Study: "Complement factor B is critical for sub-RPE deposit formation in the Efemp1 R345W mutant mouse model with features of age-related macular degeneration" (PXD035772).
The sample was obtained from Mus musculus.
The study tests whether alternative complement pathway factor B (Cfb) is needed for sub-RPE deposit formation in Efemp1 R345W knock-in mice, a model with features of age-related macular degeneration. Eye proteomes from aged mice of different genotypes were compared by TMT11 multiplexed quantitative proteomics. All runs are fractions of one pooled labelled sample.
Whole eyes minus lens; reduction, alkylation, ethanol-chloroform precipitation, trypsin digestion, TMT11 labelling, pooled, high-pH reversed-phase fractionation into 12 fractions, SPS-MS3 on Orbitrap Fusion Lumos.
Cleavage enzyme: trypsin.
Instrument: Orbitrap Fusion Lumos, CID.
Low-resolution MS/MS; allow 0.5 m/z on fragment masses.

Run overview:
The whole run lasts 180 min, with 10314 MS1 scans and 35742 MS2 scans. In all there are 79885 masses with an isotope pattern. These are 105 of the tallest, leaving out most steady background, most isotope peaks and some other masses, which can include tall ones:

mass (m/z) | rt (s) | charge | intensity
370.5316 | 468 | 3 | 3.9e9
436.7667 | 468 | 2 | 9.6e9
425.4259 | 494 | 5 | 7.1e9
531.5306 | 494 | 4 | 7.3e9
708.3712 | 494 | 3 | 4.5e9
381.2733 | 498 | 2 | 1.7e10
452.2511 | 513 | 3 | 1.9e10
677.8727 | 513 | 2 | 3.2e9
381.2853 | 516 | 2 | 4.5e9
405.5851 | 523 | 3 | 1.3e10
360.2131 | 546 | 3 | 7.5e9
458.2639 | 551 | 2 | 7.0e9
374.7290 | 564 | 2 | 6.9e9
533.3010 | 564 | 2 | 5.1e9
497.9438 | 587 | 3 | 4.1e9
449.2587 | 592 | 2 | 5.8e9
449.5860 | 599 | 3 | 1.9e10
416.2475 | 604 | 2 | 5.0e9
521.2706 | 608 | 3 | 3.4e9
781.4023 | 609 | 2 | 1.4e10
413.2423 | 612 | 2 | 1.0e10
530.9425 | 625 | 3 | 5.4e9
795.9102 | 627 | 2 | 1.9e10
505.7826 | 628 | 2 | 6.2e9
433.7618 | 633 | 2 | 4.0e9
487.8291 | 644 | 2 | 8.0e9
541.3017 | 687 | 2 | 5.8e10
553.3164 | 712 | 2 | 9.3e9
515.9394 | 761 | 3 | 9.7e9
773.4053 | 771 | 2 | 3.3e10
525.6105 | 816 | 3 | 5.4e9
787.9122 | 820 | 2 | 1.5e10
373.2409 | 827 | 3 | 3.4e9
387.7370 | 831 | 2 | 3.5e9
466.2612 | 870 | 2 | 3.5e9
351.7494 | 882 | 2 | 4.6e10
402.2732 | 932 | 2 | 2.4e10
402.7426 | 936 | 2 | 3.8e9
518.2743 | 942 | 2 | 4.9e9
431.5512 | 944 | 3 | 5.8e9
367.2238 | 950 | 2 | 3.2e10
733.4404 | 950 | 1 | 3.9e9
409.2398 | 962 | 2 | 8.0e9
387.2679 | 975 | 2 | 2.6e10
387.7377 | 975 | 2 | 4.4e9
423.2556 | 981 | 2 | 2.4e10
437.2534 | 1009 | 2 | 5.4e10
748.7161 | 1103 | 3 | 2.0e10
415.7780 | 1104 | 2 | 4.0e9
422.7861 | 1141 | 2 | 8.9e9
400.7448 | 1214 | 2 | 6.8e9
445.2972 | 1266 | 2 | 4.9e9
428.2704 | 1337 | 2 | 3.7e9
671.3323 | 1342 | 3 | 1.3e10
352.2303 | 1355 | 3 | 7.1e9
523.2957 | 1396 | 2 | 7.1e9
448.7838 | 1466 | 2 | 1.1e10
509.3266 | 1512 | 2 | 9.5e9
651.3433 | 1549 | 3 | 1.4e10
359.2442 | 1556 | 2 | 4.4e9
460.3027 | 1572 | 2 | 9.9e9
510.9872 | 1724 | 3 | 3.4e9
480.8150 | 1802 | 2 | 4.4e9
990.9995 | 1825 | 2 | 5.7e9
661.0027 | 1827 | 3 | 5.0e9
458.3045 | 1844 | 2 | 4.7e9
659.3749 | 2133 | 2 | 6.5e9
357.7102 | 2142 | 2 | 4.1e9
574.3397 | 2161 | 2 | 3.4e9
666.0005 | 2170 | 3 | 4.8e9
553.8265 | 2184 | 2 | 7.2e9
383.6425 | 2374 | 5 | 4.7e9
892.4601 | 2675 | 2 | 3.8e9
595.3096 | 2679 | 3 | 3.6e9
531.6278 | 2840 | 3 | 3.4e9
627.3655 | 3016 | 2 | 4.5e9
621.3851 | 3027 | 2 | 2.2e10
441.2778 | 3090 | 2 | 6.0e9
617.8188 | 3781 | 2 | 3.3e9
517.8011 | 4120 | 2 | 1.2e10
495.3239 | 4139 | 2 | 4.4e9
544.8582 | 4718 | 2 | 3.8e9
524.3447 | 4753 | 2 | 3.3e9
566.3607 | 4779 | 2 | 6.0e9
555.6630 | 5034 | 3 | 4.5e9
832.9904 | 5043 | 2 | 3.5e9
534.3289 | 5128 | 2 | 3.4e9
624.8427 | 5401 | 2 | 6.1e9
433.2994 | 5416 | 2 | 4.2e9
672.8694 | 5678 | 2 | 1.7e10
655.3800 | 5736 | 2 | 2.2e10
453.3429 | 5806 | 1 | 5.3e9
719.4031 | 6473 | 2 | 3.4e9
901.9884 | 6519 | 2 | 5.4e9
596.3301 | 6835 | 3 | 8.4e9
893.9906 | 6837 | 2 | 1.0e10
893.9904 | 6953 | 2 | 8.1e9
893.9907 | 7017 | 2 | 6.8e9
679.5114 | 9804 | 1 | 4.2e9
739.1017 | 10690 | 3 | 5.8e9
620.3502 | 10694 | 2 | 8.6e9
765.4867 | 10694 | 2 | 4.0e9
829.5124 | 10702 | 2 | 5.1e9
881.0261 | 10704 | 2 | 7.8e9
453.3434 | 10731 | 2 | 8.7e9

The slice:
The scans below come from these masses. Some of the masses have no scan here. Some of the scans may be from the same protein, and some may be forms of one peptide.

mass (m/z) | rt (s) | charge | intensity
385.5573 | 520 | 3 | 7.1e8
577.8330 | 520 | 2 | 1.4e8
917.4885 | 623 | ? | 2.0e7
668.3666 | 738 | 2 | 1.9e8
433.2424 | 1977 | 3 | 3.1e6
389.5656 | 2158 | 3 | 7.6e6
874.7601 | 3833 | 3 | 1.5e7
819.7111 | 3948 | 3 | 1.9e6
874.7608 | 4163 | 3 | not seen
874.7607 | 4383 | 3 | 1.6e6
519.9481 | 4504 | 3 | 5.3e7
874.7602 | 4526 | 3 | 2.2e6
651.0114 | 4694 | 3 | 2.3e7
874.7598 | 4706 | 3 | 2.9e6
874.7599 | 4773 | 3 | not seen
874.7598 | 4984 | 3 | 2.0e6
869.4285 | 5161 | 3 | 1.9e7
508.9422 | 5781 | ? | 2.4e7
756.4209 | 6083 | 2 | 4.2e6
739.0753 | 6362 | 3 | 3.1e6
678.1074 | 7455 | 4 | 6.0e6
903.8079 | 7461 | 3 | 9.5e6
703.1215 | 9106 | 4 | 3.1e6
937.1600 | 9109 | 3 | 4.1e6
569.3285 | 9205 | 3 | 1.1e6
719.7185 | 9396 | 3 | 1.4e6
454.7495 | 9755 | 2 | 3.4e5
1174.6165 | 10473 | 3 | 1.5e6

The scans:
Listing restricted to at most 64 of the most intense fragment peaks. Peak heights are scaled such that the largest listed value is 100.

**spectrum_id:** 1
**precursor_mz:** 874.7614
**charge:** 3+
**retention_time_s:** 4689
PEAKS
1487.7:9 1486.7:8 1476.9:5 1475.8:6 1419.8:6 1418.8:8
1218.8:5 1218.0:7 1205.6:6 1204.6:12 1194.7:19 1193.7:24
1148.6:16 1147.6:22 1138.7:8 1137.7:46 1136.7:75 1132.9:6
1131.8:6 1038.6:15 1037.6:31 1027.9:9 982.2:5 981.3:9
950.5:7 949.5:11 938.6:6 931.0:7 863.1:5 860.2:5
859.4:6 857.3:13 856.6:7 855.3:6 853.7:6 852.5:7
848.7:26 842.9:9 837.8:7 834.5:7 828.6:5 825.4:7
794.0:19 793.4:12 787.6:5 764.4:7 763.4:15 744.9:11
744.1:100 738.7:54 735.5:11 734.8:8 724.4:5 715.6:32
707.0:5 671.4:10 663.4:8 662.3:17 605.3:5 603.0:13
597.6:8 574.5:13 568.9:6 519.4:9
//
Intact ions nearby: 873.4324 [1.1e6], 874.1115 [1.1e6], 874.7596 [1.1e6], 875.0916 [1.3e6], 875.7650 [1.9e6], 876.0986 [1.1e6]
Suggested sequence: (+229.16)-TGP(+15.99)P(+15.99)GPP(+15.99)GVVGPQGPTGETGPM(+15.99)GER
Conf.: very low
Lower-ranked matches: (+229.16)-TGP(+15.99)P(+15.99)GPP(+15.99)GVVGPQGPTGETGP(+15.99)MGER (very low)
From: Collagen alpha-1(V) chain (Col5a1, O88207), if the peptide is right
Peaks accounted for (top candidate): 744.1 y15++, 1136.7 b10, 738.7 b14++, 1137.7 b10 13C, 715.6 y14++, 1037.6 b9, 1193.7 b11, 1147.6 y11, 1194.7 b11 13C, 662.3 y6, 1148.6 y11 13C, 763.4 y7, 1038.6 b9 13C, 603.0 y12++, 574.5 y11++, 1204.6 y12, 793.4 y16++, 949.5 y9, 671.4 b5, 981.3 b19++, 519.4 b9++, 842.9 y17++, 1487.7 y15 13C, 663.4 y6 13C, 1486.7 y15, 597.6 b11++, 734.8 y15-H2O++, 1418.8 b13, 950.5 y9 13C, 764.4 y7 13C, 938.6 b8, 1419.8 b13 13C, 1205.6 y12 13C, 1131.8 b22++, 1475.8 b14, 828.6 b16-H2O++, 605.3 y5, 1476.9 b14 13C

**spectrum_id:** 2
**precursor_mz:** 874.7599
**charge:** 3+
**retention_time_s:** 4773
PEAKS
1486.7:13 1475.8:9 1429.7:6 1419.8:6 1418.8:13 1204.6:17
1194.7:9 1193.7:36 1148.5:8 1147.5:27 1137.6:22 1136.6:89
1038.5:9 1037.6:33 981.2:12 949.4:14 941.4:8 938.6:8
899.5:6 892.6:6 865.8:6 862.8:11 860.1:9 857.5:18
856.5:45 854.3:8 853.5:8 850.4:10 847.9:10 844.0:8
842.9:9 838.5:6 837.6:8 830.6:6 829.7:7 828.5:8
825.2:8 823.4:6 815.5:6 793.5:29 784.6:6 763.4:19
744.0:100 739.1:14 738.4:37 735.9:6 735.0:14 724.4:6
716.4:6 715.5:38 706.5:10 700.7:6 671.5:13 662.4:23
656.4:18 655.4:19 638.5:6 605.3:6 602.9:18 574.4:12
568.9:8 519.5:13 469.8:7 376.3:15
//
Suggested sequence: (+229.16)-TGPP(+15.99)GP(+15.99)P(+15.99)GVVGPQGPTGETGPM(+15.99)GER
Conf.: very low
Lower-ranked matches: (+229.16)-TGP(+15.99)P(+15.99)GPP(+15.99)GVVGPQGPTGETGPM(+15.99)GER (very low); (+229.16)-TGPP(+15.99)GP(+15.99)P(+15.99)GVVGPQGPTGETGP(+15.99)MGER (very low); (+229.16)-TGP(+15.99)P(+15.99)GPP(+15.99)GVVGPQGPTGETGP(+15.99)MGER (very low)
From: Collagen alpha-1(V) chain (Col5a1, O88207), if the peptide is right
Peaks accounted for (top candidate): 744.0 y15++, 1136.6 b10, 715.5 y14++, 738.4 b14++, 1193.7 b11, 1037.6 b9, 793.5 y16++, 1147.5 y11, 662.4 y6, 1137.6 b10 13C, 655.4 b5, 763.4 y7, 602.9 y12++, 1204.6 y12, 735.0 y15-H2O++, 949.4 y9, 1486.7 y15, 519.5 b9++, 1418.8 b13, 981.2 b19++, 574.4 y11++, 706.5 y14-H2O++, 1038.5 b9 13C, 842.9 y17++, 1475.8 b14, 1194.7 b11 13C, 1148.5 y11 13C, 568.9 b10++, 853.5 a7, 837.6 b16++, 938.6 b8, 828.5 b16-H2O++, 469.8 b8++, 1419.8 b13 13C, 892.6 y8, 1429.7 y14, 605.3 y5, 784.6 y16-H2O++

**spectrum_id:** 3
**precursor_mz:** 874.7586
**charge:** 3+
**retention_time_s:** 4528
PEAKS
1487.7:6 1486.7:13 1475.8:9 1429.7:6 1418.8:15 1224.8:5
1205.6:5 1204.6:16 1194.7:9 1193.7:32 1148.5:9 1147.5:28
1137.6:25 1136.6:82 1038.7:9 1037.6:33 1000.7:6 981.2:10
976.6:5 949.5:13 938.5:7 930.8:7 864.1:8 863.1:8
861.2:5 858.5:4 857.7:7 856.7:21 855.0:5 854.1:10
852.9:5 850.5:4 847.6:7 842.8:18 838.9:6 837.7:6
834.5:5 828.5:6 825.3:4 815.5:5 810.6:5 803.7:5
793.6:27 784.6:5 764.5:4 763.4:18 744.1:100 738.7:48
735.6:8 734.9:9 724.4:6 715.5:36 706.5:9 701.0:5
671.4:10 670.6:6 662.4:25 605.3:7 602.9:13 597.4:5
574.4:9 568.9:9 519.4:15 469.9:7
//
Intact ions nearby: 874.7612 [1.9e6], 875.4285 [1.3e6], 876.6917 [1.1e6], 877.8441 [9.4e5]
Suggested sequence: (+229.16)-TGP(+15.99)P(+15.99)GPP(+15.99)GVVGPQGPTGETGPM(+15.99)GER
Conf.: very low
Lower-ranked matches: (+229.16)-TGP(+15.99)P(+15.99)GPP(+15.99)GVVGPQGPTGETGP(+15.99)MGER (very low)
From: Collagen alpha-1(V) chain (Col5a1, O88207), if the peptide is right
Peaks accounted for (top candidate): 744.1 y15++, 1136.6 b10, 738.7 b14++, 715.5 y14++, 1037.6 b9, 1193.7 b11, 1147.5 y11, 793.6 y16++, 662.4 y6, 1137.6 b10 13C, 763.4 y7, 1204.6 y12, 1418.8 b13, 519.4 b9++, 1486.7 y15, 949.5 y9, 602.9 y12++, 671.4 b5, 981.2 b19++, 1038.7 b9 13C, 568.9 b10++, 706.5 y14-H2O++, 574.4 y11++, 1194.7 b11 13C, 1148.5 y11 13C, 734.9 y15-H2O++, 1475.8 b14, 605.3 y5, 938.5 b8, 837.7 b16++, 1429.7 y14, 1487.7 y15 13C, 828.5 b16-H2O++, 1000.7 b20-H2O++, 701.0 b13-H2O++, 1224.8 b24++, 976.6 y20++, 1205.6 y12 13C, 764.5 y7 13C

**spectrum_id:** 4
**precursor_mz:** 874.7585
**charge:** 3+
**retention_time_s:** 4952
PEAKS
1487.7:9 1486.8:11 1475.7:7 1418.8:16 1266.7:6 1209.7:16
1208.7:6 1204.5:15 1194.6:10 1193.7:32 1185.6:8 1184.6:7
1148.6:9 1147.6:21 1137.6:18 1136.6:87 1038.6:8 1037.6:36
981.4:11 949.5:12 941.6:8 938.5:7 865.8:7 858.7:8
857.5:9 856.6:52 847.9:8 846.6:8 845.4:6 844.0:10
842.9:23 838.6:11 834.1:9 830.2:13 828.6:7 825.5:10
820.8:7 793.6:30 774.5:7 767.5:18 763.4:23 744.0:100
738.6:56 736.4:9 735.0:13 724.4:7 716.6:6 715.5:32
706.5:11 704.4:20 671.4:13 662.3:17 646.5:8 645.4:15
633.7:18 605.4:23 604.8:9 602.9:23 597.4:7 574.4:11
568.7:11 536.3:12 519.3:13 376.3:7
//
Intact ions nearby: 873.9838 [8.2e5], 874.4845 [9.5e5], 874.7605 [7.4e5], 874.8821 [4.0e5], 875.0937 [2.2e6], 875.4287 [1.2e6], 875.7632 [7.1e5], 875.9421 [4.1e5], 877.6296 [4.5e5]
Suggested sequence: (+229.16)-TGP(+15.99)P(+15.99)GPP(+15.99)GVVGPQGPTGETGPM(+15.99)GER
Conf.: very low
Lower-ranked matches: (+229.16)-TGP(+15.99)P(+15.99)GPP(+15.99)GVVGPQGPTGETGP(+15.99)MGER (very low)
From: Collagen alpha-1(V) chain (Col5a1, O88207), if the peptide is right
Peaks accounted for (top candidate): 744.0 y15++, 1136.6 b10, 738.6 b14++, 1037.6 b9, 715.5 y14++, 1193.7 b11, 793.6 y16++, 602.9 y12++, 763.4 y7, 605.4 y5, 842.9 y17++, 1147.6 y11, 1137.6 b10 13C, 662.3 y6, 1418.8 b13, 1204.5 y12, 735.0 y15-H2O++, 671.4 b5, 949.5 y9, 981.4 b19++, 1486.8 y15, 574.4 y11++, 706.5 y14-H2O++, 1194.6 b11 13C, 834.1 y17-H2O++, 1487.7 y15 13C, 1148.6 y11 13C, 1038.6 b9 13C, 938.5 b8, 828.6 b16-H2O++, 1475.7 b14

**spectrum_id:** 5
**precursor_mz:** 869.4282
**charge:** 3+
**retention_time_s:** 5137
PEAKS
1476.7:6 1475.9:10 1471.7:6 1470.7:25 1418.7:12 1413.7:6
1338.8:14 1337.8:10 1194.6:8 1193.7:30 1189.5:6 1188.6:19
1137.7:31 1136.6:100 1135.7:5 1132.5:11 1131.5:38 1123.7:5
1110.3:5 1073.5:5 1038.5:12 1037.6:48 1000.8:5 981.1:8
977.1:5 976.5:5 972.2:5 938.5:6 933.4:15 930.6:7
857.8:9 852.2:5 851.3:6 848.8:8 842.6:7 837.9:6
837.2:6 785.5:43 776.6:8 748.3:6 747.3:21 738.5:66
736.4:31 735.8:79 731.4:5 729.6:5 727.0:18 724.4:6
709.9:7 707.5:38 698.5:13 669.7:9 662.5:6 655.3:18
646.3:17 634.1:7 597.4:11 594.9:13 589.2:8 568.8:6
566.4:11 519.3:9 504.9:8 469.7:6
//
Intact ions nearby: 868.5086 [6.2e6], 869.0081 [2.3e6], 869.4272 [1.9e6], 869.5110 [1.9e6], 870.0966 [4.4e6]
Suggested sequence: (+229.16)-TGPP(+15.99)GP(+15.99)P(+15.99)GVVGPQGPTGETGPMGER
Conf.: moderate
Lower-ranked matches: none
From: Collagen alpha-1(V) chain (Col5a1, O88207), if the peptide is right
Peaks accounted for: 1136.6 b10, 735.8 y15++, 738.5 b14++, 1037.6 b9, 785.5 y16++, 1131.5 y11, 707.5 y14++, 1137.7 b10 13C, 1193.7 b11, 1470.7 y15, 747.3 y7, 1188.6 y12, 727.0 y15-H2O++, 655.3 b5, 646.3 y6, 933.4 y9, 698.5 y14-H2O++, 594.9 y12++, 1038.5 b9 13C, 1418.7 b13, 566.4 y11++, 597.4 b11++, 1132.5 y11 13C, 1475.9 b14, 519.3 b9++, 589.2 y5, 981.1 b19++, 1194.6 b11 13C, 709.9 b13++, 930.6 b18++, 748.3 y7 13C, 938.5 b8, 1413.7 y14, 1476.7 b14 13C, 1189.5 y12 13C, 1471.7 y15 13C, 976.5 y20++, 972.2 b19-H2O++, 729.6 b14-H2O++, 1110.3 y23++, 1123.7 b22++

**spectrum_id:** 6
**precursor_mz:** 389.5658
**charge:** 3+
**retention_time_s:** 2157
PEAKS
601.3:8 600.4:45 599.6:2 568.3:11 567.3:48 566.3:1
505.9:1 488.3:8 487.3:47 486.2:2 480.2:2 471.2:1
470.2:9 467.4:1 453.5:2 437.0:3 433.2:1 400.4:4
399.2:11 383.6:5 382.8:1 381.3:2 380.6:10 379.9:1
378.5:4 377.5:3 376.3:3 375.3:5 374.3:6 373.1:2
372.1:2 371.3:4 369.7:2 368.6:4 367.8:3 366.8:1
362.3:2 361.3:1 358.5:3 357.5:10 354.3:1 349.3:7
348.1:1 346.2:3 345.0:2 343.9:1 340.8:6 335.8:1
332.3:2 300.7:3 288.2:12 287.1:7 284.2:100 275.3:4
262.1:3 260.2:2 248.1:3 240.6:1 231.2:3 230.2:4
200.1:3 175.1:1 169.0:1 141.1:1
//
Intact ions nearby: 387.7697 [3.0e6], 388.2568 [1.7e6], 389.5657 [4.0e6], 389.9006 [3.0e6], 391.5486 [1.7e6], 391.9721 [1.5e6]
Suggested sequence: (+229.16)-SGLLPAHSR
Conf.: very high
Lower-ranked matches: none
From: Testis-expressed protein 2 (Tex2, Q6ZPJ0)
Peaks accounted for: 284.2 y5++, 567.3 y5, 487.3 b3, 600.4 b4, 399.2 y3, 568.3 y5 13C, 470.2 y4, 601.3 b4 13C, 488.3 b3 13C, 374.3 b2, 262.1 y2, 346.2 a2, 300.7 b4++, 471.2 y4 13C

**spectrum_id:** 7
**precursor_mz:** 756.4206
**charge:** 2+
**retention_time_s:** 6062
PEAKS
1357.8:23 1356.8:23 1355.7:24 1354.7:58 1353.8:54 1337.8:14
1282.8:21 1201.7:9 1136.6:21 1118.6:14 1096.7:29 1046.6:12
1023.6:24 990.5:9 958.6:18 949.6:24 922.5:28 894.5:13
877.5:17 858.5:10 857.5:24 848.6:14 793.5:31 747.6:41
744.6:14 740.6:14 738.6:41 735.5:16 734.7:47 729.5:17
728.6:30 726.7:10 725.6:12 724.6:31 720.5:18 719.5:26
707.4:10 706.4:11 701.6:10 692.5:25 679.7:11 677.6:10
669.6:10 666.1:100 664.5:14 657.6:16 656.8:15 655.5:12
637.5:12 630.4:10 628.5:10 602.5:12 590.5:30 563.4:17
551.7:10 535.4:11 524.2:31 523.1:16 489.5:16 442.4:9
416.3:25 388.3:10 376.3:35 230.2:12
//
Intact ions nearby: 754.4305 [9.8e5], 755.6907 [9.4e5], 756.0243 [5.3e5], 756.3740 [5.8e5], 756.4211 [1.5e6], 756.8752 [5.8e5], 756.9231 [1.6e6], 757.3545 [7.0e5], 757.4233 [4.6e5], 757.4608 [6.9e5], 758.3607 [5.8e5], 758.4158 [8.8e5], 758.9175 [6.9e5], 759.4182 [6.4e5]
Suggested sequence: (+229.16)-GEFTEETIK(+229.16)
Conf.: very high
Lower-ranked matches: none
From: Collagen alpha-1(V) chain (Col5a1, O88207)
Peaks accounted for: 747.6 prec-H2O++, 376.3 y1, 793.5 b5, 590.5 y3, 1096.7 y7, 922.5 b6, 719.5 y4, 416.3 b2, 949.6 y6, 1023.6 b7, 1136.6 b8, 563.4 b3, 489.5 y2, 1118.6 b8-H2O, 664.5 b4, 848.6 y5, 894.5 a6, 535.4 a3, 388.3 a2

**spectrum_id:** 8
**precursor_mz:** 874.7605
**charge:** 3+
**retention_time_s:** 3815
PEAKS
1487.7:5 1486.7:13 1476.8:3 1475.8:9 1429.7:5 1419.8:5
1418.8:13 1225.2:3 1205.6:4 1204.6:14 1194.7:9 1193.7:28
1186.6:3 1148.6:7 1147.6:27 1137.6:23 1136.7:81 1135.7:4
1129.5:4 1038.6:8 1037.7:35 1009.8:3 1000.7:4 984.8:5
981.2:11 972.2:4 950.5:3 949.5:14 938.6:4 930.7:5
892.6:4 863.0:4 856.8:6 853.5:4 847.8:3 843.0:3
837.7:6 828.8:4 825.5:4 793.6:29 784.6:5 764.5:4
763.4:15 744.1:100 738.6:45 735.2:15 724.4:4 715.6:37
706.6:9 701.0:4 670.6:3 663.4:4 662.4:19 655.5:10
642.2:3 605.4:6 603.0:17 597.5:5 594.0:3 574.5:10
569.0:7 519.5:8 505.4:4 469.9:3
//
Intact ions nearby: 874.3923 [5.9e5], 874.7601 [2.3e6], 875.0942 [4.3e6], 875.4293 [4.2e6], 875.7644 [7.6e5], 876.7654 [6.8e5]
Suggested sequence: (+229.16)-TGPP(+15.99)GP(+15.99)P(+15.99)GVVGPQGPTGETGPM(+15.99)GER
Conf.: low
Lower-ranked matches: (+229.16)-TGPP(+15.99)GP(+15.99)P(+15.99)GVVGPQGPTGETGP(+15.99)MGER (very low)
From: Collagen alpha-1(V) chain (Col5a1, O88207), if the peptide is right
Peaks accounted for (top candidate): 744.1 y15++, 1136.7 b10, 738.6 b14++, 715.6 y14++, 1037.7 b9, 793.6 y16++, 1193.7 b11, 1147.6 y11, 1137.6 b10 13C, 662.4 y6, 603.0 y12++, 763.4 y7, 949.5 y9, 1204.6 y12, 1418.8 b13, 1486.7 y15, 981.2 b19++, 574.5 y11++, 655.5 b5, 1475.8 b14, 706.6 y14-H2O++, 1194.7 b11 13C, 519.5 b9++, 1038.6 b9 13C, 1148.6 y11 13C, 837.7 b16++, 605.4 y5, 1487.7 y15 13C, 1419.8 b13 13C, 930.7 b18++, 984.8 y20++, 1429.7 y14, 1129.5 y11-H2O, 938.6 b8, 1205.6 y12 13C, 892.6 y8, 972.2 b19-H2O++, 764.5 y7 13C, 853.5 a7, 663.4 y6 13C, 701.0 b13-H2O++, 950.5 y9 13C, 1476.8 b14 13C, 1186.6 y12-H2O, 843.0 y17++

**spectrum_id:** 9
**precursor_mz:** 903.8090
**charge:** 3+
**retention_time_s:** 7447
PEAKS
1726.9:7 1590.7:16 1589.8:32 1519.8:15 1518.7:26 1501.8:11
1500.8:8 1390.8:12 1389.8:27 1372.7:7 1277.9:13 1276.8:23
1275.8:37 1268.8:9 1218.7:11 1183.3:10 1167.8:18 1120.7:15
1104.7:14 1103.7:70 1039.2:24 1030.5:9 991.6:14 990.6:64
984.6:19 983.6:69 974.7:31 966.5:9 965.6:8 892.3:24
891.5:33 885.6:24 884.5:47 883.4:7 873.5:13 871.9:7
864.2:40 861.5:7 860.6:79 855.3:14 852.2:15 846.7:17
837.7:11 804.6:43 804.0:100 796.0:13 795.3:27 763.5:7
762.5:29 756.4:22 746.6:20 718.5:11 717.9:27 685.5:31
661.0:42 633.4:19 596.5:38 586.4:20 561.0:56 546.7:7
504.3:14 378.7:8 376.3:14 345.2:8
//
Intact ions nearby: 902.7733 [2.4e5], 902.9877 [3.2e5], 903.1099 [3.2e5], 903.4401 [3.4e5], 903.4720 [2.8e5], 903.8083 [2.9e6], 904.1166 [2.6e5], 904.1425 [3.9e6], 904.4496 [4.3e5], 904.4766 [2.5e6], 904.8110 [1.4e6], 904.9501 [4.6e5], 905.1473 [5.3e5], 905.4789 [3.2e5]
Suggested sequence: (+229.16)-DLGAVAQVHAENGDIVEEEQK(+229.16)
Conf.: very high
Lower-ranked matches: none
From: Dihydropyrimidinase-related protein 4 (Dpysl4, O35098)
Peaks accounted for: 804.0 b14++, 860.6 b15++, 1103.7 y7, 983.6 b8, 990.6 y6, 561.0 b9++, 884.5 b7, 661.0 b11++, 864.2 y13++, 596.5 b10++, 1275.8 y9, 891.5 y5, 1589.8 y12, 974.7 b17++, 685.5 b5, 762.5 y4, 717.9 b12++, 1389.8 y10, 1518.7 y11, 1039.2 b18++, 885.6 b7 13C, 1276.8 y9 13C, 756.4 b6, 586.4 b4, 746.6 b13++, 633.4 y3, 984.6 b8 13C, 1167.8 b20++, 1590.7 y12 13C, 1519.8 y11 13C, 1120.7 b9, 504.3 y2, 991.6 y6 13C, 376.3 y1, 1104.7 y7 13C, 873.5 y5-H2O, 1390.8 y10 13C, 1218.7 y8, 1501.8 y11-NH3, 1183.3 y20++, 966.5 b8-NH3 or b17-NH3++, 965.6 b8-H2O or b17-H2O++, 378.7 b6++, 1500.8 y11-H2O, 345.2 b1, 1726.9 y13, 763.5 y4 13C, 1372.7 y10-NH3

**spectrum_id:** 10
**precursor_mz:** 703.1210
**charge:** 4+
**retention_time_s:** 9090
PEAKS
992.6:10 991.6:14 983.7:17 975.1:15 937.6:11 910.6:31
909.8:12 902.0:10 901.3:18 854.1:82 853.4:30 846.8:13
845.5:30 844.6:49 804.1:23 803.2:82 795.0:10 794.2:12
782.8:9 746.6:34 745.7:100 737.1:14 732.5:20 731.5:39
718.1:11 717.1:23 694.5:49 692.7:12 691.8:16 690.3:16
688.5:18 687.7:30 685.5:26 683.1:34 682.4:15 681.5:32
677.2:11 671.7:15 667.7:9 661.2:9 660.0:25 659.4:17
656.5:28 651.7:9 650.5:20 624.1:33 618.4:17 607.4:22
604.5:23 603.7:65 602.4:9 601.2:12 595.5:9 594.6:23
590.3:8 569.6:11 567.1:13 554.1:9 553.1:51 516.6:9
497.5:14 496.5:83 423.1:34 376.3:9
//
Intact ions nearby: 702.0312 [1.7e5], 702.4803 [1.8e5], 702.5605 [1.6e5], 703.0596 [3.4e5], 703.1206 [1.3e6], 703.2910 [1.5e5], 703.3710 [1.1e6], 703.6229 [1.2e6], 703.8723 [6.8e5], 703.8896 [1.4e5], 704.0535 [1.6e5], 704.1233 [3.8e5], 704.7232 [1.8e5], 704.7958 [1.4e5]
Suggested sequence: (+229.16)-STSIIIM(+15.99)LTDGDANTGESRPEK(+229.16)
Conf.: very high
Lower-ranked matches: none
From: Inter-alpha-trypsin inhibitor heavy chain H3 (Itih3, Q61704)
Peaks accounted for: 745.7 y12++, 803.2 y13++, 844.6 b6, 731.5 b5, 624.1 y9++, 853.4 y14++, 717.1 y11++, 732.5 b5 13C, 983.7 y16++, 618.4 b4, 991.6 b7, 992.6 b7 13C, 602.4 y3, 376.3 y1

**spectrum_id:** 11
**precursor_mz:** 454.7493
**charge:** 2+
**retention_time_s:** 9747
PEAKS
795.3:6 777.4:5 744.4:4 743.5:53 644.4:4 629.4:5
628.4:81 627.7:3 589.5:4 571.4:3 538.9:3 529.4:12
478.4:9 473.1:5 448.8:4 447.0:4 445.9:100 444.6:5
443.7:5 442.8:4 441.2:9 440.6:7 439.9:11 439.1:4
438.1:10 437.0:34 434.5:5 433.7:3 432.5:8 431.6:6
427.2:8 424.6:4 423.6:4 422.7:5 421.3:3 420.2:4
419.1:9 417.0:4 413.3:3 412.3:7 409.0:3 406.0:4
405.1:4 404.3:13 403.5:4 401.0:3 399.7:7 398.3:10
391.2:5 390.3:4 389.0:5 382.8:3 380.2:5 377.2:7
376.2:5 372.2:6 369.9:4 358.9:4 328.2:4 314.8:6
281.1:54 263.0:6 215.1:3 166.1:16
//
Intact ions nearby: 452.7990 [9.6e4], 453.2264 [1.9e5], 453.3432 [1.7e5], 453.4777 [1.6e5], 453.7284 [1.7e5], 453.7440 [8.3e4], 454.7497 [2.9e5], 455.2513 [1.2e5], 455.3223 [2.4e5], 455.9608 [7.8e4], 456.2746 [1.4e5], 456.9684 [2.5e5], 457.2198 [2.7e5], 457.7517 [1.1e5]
Suggested sequence: none found

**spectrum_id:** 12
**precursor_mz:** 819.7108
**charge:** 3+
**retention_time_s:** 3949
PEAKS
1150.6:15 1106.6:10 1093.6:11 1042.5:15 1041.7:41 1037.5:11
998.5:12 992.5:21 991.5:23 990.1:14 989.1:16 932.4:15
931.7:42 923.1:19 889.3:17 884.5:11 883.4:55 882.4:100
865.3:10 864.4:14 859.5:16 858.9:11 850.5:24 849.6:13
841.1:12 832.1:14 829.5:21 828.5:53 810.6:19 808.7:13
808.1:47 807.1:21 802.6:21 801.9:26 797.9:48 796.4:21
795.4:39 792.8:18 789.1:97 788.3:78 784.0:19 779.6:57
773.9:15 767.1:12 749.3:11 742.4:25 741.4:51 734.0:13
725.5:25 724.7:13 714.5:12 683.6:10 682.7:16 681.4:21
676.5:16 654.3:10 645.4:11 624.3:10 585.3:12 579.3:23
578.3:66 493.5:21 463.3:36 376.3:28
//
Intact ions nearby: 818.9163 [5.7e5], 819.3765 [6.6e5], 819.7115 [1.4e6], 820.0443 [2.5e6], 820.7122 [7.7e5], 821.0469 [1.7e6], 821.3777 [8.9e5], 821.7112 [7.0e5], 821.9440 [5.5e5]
Suggested sequence: (+229.16)-SNSYNSPGGGGGSDYSYDSK(+229.16)
Conf.: very high
Lower-ranked matches: none
From: Interleukin enhancer-binding factor 3 (Ilf3, Q9Z1X4)
Peaks accounted for: 882.4 b6, 788.3 y14++, 578.3 y3, 883.4 b6 13C, 828.5 y5, 741.4 y4, 931.7 b17-H2O++, 1041.7 b19++, 795.4 b5, 463.3 y2, 376.3 y1, 742.4 y4 13C, 991.5 y6, 579.3 y3 13C, 796.4 b5 13C, 829.5 y5 13C, 681.4 b4, 676.5 b13++, 1150.6 b10, 864.4 b6-H2O, 832.1 y15++, 734.0 b14++, 1093.6 b9, 858.9 b16++, 1106.6 y7, 654.3 y10++, 865.3 b6-H2O 13C

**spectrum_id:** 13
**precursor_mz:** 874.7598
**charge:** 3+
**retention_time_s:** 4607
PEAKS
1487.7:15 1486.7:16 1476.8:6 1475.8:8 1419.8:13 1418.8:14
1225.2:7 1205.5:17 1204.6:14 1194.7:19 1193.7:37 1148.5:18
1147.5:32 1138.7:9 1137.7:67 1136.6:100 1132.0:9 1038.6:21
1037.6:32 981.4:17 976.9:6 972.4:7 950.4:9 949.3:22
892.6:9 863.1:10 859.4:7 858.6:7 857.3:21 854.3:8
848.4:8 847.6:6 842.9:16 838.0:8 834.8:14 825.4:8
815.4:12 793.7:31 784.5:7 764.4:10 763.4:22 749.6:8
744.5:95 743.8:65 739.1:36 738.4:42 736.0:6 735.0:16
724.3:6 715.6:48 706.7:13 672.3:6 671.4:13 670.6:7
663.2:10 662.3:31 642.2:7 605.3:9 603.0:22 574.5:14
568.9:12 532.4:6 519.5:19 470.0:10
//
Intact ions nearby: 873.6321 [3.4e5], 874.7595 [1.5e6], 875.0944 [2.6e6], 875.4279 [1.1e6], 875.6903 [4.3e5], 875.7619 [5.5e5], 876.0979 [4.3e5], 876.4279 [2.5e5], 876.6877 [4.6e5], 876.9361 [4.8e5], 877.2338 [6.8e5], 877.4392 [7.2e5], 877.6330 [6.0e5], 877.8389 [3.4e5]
Suggested sequence: (+229.16)-TGP(+15.99)P(+15.99)GPP(+15.99)GVVGPQGPTGETGPM(+15.99)GER
Conf.: very low
Lower-ranked matches: (+229.16)-TGP(+15.99)P(+15.99)GPP(+15.99)GVVGPQGPTGETGP(+15.99)MGER (very low); (+229.16)-TGP(+15.99)P(+15.99)GP(+15.99)PGVVGPQGPTGETGPM(+15.99)GER (very low)
From: Collagen alpha-1(V) chain (Col5a1, O88207), if the peptide is right
Peaks accounted for (top candidate): 1136.6 b10, 1137.7 b10 13C, 743.8 y15++, 715.6 y14++, 738.4 b14++, 1193.7 b11, 1037.6 b9, 1147.5 y11, 662.3 y6, 793.7 y16++, 603.0 y12++, 949.3 y9, 763.4 y7, 1038.6 b9 13C, 1194.7 b11 13C, 1148.5 y11 13C, 981.4 b19++, 735.0 y15-H2O++, 1486.7 y15, 842.9 y17++, 1487.7 y15 13C, 574.5 y11++, 1204.6 y12, 1418.8 b13, 671.4 b5, 1419.8 b13 13C, 568.9 b10++, 764.4 y7 13C, 470.0 b8++, 663.2 y6 13C, 1132.0 b22++, 950.4 y9 13C, 605.3 y5, 1475.8 b14, 784.5 y16-H2O++, 1476.8 b14 13C, 672.3 b5 13C

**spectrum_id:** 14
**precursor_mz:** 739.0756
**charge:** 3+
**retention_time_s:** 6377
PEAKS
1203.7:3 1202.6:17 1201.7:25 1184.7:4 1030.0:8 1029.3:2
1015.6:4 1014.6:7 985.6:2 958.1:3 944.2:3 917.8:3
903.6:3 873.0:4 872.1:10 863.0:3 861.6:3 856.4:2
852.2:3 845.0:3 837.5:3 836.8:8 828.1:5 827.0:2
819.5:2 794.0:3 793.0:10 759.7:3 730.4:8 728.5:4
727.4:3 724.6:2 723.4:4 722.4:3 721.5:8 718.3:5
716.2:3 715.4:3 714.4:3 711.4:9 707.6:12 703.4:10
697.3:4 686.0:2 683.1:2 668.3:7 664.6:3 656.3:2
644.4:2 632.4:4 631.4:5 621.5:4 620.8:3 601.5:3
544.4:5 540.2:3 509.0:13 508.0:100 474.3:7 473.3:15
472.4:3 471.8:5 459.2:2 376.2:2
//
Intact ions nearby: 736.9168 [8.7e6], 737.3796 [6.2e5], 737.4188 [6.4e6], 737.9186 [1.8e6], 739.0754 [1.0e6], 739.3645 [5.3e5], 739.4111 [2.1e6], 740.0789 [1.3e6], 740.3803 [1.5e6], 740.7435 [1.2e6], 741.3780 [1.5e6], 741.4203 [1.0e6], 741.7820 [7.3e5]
Suggested sequence: (+229.16)-VFRPIGDPESEQSAPK(+229.16)
Conf.: very high
Lower-ranked matches: none
From: Rho GTPase-activating protein 31 (Arhgap31, A6X8Z5)
Peaks accounted for: 508.0 b7++, 1201.7 y9, 1202.6 y9 13C, 473.3 y2, 872.1 b14++, 793.0 b12++, 711.4 b4-H2O, 836.8 b13++, 1014.6 b7, 631.4 y4, 544.4 y3, 1015.6 b7 13C, 944.2 y15++, 601.5 y9++, 376.2 y1

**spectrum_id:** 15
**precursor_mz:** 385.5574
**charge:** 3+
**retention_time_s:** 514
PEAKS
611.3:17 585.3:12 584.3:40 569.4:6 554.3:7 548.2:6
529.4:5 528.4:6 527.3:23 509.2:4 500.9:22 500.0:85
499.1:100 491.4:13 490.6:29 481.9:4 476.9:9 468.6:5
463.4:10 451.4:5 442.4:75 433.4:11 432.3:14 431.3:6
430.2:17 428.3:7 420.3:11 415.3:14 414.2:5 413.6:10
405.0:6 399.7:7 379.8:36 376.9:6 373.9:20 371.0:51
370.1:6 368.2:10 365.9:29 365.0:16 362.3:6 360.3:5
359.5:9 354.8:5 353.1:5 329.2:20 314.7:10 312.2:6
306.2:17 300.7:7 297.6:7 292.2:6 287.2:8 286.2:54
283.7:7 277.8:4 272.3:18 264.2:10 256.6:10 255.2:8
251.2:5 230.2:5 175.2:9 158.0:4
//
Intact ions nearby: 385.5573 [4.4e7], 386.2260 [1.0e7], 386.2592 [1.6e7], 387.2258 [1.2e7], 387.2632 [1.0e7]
Suggested sequence: (+229.16)-GQRGPTGPR
Conf.: very high
Lower-ranked matches: none
From: Collagen alpha-1(V) chain (Col5a1, O88207) (or a close relative)
Peaks accounted for: 442.4 b7++, 286.2 b3++, 371.0 y7++, 584.3 y6, 379.8 prec-H2O+++, 527.3 y5, 329.2 y3, 272.3 y2, 430.2 y4, 415.3 b2, 585.3 y6 13C, 314.7 b4++, 264.2 y5++, 175.2 y1, 431.3 y4 13C, 312.2 y3-NH3, 528.4 y5 13C

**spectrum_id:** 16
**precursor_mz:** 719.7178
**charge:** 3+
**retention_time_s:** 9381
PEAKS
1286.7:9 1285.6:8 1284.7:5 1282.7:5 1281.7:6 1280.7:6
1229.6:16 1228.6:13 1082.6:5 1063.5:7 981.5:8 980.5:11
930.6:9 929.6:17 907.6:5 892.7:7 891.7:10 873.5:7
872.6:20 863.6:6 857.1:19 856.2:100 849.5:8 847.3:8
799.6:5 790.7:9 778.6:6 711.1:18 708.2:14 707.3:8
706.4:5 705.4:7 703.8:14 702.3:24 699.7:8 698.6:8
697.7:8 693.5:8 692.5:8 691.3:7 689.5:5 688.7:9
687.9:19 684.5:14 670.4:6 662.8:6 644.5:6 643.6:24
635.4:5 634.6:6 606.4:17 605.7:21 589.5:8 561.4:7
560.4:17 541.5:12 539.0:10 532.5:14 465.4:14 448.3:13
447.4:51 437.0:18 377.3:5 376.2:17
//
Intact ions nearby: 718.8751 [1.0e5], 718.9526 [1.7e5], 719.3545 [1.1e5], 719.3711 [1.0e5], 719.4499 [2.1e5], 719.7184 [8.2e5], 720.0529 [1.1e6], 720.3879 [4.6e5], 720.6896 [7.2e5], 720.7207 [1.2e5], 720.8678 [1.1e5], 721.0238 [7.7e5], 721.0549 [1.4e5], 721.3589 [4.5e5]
Suggested sequence: (+229.16)-AQYDAAMTFGPSQIAK(+229.16)
Conf.: very high
Lower-ranked matches: none
From: Arylsulfatase A (Arsa, P50428)
Peaks accounted for: 856.2 b14++, 447.4 y2, 643.6 b10++, 872.6 y6, 437.0 y6++, 560.4 y3, 929.6 y7, 376.2 y1, 532.5 b8-H2O++, 465.4 y7++, 448.3 y2 13C, 1228.6 b9, 541.5 b8++, 980.5 b7, 539.0 y8++, 891.7 b15++, 930.6 y7 13C, 707.3 b4, 849.5 b6, 981.5 b7 13C, 589.5 y9++, 1285.6 b10, 1063.5 b8-H2O, 873.5 y6 13C, 561.4 y3 13C, 670.4 y4-H2O, 799.6 b13++, 377.3 y1 13C

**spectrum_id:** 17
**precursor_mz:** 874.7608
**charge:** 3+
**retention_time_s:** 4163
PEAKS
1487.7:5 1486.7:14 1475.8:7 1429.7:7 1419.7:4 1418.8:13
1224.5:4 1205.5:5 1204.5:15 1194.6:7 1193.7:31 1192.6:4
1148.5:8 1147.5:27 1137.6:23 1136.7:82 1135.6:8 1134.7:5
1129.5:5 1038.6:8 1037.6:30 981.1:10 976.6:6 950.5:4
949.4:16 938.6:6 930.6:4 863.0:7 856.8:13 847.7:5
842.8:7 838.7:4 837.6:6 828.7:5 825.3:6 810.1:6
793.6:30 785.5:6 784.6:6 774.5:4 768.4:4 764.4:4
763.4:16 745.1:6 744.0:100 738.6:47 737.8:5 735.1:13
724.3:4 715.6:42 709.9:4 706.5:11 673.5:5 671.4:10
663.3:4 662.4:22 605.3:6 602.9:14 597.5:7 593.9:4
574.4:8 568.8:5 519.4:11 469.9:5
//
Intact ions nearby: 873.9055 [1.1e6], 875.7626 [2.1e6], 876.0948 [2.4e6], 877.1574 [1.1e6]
Suggested sequence: (+229.16)-TGP(+15.99)P(+15.99)GPP(+15.99)GVVGPQGPTGETGPM(+15.99)GER
Conf.: low
Lower-ranked matches: (+229.16)-TGP(+15.99)P(+15.99)GPP(+15.99)GVVGPQGPTGETGP(+15.99)MGER (very low)
From: Collagen alpha-1(V) chain (Col5a1, O88207), if the peptide is right
Peaks accounted for (top candidate): 744.0 y15++, 1136.7 b10, 738.6 b14++, 715.6 y14++, 1193.7 b11, 793.6 y16++, 1037.6 b9, 1147.5 y11, 1137.6 b10 13C, 662.4 y6, 949.4 y9, 763.4 y7, 1204.5 y12, 602.9 y12++, 1486.7 y15, 735.1 y15-H2O++, 1418.8 b13, 519.4 b9++, 706.5 y14-H2O++, 981.1 b19++, 671.4 b5, 1148.5 y11 13C, 574.4 y11++, 1038.6 b9 13C, 1475.8 b14, 1194.6 b11 13C, 1429.7 y14, 605.3 y5, 837.6 b16++, 938.6 b8, 976.6 y20++, 1487.7 y15 13C, 1205.5 y12 13C, 1129.5 y11-H2O, 930.6 b18++, 764.4 y7 13C, 950.5 y9 13C, 768.4 b6, 1419.7 b13 13C, 663.3 y6 13C, 709.9 b13++

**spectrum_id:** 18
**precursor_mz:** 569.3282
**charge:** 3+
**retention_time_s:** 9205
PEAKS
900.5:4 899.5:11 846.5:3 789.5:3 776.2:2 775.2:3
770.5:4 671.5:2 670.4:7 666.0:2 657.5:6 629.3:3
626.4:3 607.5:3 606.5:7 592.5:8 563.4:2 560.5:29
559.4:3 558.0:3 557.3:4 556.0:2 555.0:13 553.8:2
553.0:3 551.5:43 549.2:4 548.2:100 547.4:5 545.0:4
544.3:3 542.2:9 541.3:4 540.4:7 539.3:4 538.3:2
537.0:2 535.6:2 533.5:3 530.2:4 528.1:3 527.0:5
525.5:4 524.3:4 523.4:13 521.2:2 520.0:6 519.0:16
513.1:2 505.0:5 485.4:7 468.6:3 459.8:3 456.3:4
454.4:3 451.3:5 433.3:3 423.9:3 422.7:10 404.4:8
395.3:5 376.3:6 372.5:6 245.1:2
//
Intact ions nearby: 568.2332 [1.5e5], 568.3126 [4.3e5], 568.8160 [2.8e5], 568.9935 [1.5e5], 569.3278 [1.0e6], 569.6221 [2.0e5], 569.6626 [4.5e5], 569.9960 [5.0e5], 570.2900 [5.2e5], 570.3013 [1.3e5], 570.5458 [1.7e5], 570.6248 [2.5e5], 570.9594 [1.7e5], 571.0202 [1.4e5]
Suggested sequence: (+229.16)-SVAGILEHM(+15.99)FK(+229.16)
Conf.: very high
Lower-ranked matches: none
From: NAD(+) hydrolase SARM1 (Sarm1, Q6PDS3)
Peaks accounted for: 519.0 b8++, 523.4 y2, 899.5 b7, 670.4 y3, 376.3 y1, 657.5 b5, 524.3 y2 13C, 900.5 b7 13C, 770.5 b6, 789.5 y4-H2O, 544.3 b4, 671.5 y3 13C

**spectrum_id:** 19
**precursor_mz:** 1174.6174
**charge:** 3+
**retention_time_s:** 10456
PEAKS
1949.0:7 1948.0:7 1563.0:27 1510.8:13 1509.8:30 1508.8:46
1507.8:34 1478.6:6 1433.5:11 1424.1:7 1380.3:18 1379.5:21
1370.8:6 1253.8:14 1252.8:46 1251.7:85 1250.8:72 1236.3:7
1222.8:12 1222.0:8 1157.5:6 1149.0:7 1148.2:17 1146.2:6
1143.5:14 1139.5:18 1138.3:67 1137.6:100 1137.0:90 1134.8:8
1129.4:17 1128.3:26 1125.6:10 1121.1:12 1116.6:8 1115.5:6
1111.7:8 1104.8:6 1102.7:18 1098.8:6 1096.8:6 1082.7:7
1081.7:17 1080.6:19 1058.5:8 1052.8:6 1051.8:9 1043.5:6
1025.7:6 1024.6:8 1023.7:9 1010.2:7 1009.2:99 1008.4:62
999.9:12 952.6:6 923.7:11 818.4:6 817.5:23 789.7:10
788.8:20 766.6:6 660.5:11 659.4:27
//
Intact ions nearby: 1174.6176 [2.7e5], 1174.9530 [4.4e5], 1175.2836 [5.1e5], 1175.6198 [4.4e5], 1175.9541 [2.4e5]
Suggested sequence: (+229.16)-GIP(+15.99)GPVGEQGLP(+15.99)GSP(+15.99)GPDGPP(+15.99)GPMGPPGLP(+15.99)GLK(+229.16)
Conf.: very low
Lower-ranked matches: (+229.16)-GIP(+15.99)GPVGEQGLP(+15.99)GSP(+15.99)GPDGPPGPMGPP(+15.99)GLP(+15.99)GLK(+229.16) (very low); (+229.16)-GIP(+15.99)GPVGEQGLP(+15.99)GSP(+15.99)GPDGPPGPM(+15.99)GPPGLP(+15.99)GLK(+229.16) (very low)
From: Collagen alpha-1(V) chain (Col5a1, O88207), if the peptide is right
Peaks accounted for (top candidate): 1137.6 b10, 1137.0 y22++, 1250.8 b11, 1008.4 y19++, 1507.8 b14, 659.4 y4, 788.8 y14++, 1080.6 b9 or y9, 660.5 y4 13C, 1051.8 y20++, 1023.7 y8, 952.6 b8, 766.6 b6

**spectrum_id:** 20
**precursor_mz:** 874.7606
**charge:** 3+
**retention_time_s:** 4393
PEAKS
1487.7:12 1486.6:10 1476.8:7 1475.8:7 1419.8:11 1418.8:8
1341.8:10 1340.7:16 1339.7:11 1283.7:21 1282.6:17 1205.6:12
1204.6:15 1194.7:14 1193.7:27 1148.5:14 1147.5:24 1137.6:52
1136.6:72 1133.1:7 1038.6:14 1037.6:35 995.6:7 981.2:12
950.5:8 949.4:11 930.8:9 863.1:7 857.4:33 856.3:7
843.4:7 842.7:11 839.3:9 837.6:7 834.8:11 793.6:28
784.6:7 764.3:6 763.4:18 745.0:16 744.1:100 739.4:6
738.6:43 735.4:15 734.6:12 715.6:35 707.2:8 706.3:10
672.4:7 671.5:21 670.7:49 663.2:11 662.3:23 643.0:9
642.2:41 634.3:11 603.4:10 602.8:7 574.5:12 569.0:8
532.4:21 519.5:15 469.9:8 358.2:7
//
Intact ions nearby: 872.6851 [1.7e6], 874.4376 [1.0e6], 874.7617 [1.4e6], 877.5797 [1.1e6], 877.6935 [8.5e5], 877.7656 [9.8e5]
Suggested sequence: (+229.16)-TGP(+15.99)P(+15.99)GPP(+15.99)GVVGPQGPTGETGPM(+15.99)GER
Conf.: very low
Lower-ranked matches: (+229.16)-TGP(+15.99)P(+15.99)GPP(+15.99)GVVGPQGPTGETGP(+15.99)MGER (very low)
From: Collagen alpha-1(V) chain (Col5a1, O88207), if the peptide is right
Peaks accounted for (top candidate): 744.1 y15++, 1136.6 b10, 1137.6 b10 13C, 738.6 b14++, 715.6 y14++, 1037.6 b9, 793.6 y16++, 1193.7 b11, 1147.5 y11, 662.3 y6, 763.4 y7, 519.5 b9++, 1204.6 y12, 1038.6 b9 13C, 1148.5 y11 13C, 1194.7 b11 13C, 574.5 y11++, 981.2 b19++, 1205.6 y12 13C, 663.2 y6 13C, 949.4 y9, 1486.6 y15, 930.8 b18++, 569.0 b10++, 1418.8 b13, 469.9 b8++, 837.6 b16++, 784.6 y16-H2O++, 602.8 y12++, 1476.8 b14 13C, 1475.8 b14, 764.3 y7 13C

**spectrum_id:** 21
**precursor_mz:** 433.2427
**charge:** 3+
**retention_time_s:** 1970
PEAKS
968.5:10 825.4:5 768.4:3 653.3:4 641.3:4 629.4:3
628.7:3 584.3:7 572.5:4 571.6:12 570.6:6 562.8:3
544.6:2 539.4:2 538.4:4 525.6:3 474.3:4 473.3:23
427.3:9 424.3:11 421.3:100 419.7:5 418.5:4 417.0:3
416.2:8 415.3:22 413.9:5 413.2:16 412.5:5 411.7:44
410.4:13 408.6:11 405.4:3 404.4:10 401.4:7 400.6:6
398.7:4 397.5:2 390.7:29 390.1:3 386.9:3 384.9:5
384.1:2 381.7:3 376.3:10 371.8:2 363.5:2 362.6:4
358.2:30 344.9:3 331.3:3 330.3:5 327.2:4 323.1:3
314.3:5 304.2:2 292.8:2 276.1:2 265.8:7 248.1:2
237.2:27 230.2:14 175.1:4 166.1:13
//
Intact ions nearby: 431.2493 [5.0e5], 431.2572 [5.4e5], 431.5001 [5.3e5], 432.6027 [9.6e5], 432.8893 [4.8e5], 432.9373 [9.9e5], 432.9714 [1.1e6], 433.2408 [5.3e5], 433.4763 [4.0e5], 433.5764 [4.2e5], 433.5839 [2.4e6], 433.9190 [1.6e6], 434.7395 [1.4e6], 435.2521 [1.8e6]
Suggested sequence: (+229.16)-GPPGDDGPK(+229.16)
Conf.: high
Lower-ranked matches: none
From: Collagen alpha-1(V) chain (Col5a1, O88207) (or a close relative)
Peaks accounted for: 358.2 y1-H2O, 237.2 y2++, 473.3 y2, 413.2 b7++, 376.3 y1, 404.4 b7-H2O++, 427.3 prec-H2O+++, 825.4 b7, 474.3 y2 13C, 538.4 b4, 653.3 b5, 768.4 b6

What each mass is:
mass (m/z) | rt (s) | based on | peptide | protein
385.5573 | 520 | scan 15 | (+229.16)-GQRGPTGPR | Col5a1 (or a close relative)
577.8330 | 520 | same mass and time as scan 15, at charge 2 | (+229.16)-GQRGPTGPR | Col5a1 (or a close relative)
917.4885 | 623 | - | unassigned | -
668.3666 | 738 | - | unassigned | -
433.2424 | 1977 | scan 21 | (+229.16)-GPPGDDGPK(+229.16) | Col5a1 (or a close relative)
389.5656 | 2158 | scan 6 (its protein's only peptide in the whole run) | (+229.16)-SGLLPAHSR | Tex2 (rests on one peptide)
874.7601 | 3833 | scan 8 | (+229.16)-TGPP(+15.99)GP(+15.99)P(+15.99)GVVGPQGPTGETGPM(+15.99)GER (only a guess) | Col5a1, if the peptide is right
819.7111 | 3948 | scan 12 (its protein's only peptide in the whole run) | (+229.16)-SNSYNSPGGGGGSDYSYDSK(+229.16) | Ilf3 (rests on one peptide)
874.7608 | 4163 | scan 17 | (+229.16)-TGP(+15.99)P(+15.99)GPP(+15.99)GVVGPQGPTGETGPM(+15.99)GER (only a guess) | Col5a1, if the peptide is right
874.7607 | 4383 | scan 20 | (+229.16)-TGP(+15.99)P(+15.99)GPP(+15.99)GVVGPQGPTGETGPM(+15.99)GER (only a guess) | Col5a1, if the peptide is right
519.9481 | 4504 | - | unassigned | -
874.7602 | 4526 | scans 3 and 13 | (+229.16)-TGP(+15.99)P(+15.99)GPP(+15.99)GVVGPQGPTGETGPM(+15.99)GER (only a guess) | Col5a1, if the peptide is right
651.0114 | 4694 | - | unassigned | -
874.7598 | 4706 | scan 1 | (+229.16)-TGP(+15.99)P(+15.99)GPP(+15.99)GVVGPQGPTGETGPM(+15.99)GER (only a guess) | Col5a1, if the peptide is right
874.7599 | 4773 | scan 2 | (+229.16)-TGPP(+15.99)GP(+15.99)P(+15.99)GVVGPQGPTGETGPM(+15.99)GER (only a guess) | Col5a1, if the peptide is right
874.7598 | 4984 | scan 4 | (+229.16)-TGP(+15.99)P(+15.99)GPP(+15.99)GVVGPQGPTGETGPM(+15.99)GER (only a guess) | Col5a1, if the peptide is right
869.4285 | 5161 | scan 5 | (+229.16)-TGPP(+15.99)GP(+15.99)P(+15.99)GVVGPQGPTGETGPMGER (uncertain) | Col5a1, if the peptide is right
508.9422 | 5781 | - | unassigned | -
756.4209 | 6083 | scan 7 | (+229.16)-GEFTEETIK(+229.16) | Col5a1
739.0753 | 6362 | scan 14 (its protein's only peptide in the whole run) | (+229.16)-VFRPIGDPESEQSAPK(+229.16) | Arhgap31 (rests on one peptide)
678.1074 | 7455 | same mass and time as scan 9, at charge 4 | (+229.16)-DLGAVAQVHAENGDIVEEEQK(+229.16) | Dpysl4
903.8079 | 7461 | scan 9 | (+229.16)-DLGAVAQVHAENGDIVEEEQK(+229.16) | Dpysl4
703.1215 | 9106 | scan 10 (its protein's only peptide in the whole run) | (+229.16)-STSIIIM(+15.99)LTDGDANTGESRPEK(+229.16) | Itih3 (rests on one peptide)
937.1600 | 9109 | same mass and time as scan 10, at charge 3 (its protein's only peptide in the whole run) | (+229.16)-STSIIIM(+15.99)LTDGDANTGESRPEK(+229.16) | Itih3 (rests on one peptide)
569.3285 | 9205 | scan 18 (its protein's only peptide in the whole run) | (+229.16)-SVAGILEHM(+15.99)FK(+229.16) | Sarm1 (rests on one peptide)
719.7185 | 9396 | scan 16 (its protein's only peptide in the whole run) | (+229.16)-AQYDAAMTFGPSQIAK(+229.16) | Arsa (rests on one peptide)
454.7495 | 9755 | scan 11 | unassigned | -
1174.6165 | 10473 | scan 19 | (+229.16)-GIP(+15.99)GPVGEQGLP(+15.99)GSP(+15.99)GPDGPP(+15.99)GPMGPPGLP(+15.99)GLK(+229.16) (only a guess) | Col5a1, if the peptide is right

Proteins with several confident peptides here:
- Scans 7, 15 and 21: 3 peptides of Collagen alpha-1(V) chain (Col5a1, O88207). These scans cover residues 398-406, 910-918 and 1327-1335 of its 1838 residues. 2 of the peptides could also come from a close relative. Scans 1, 2, 3, 4, 5, 8, 13, 17, 19 and 20 may belong here too.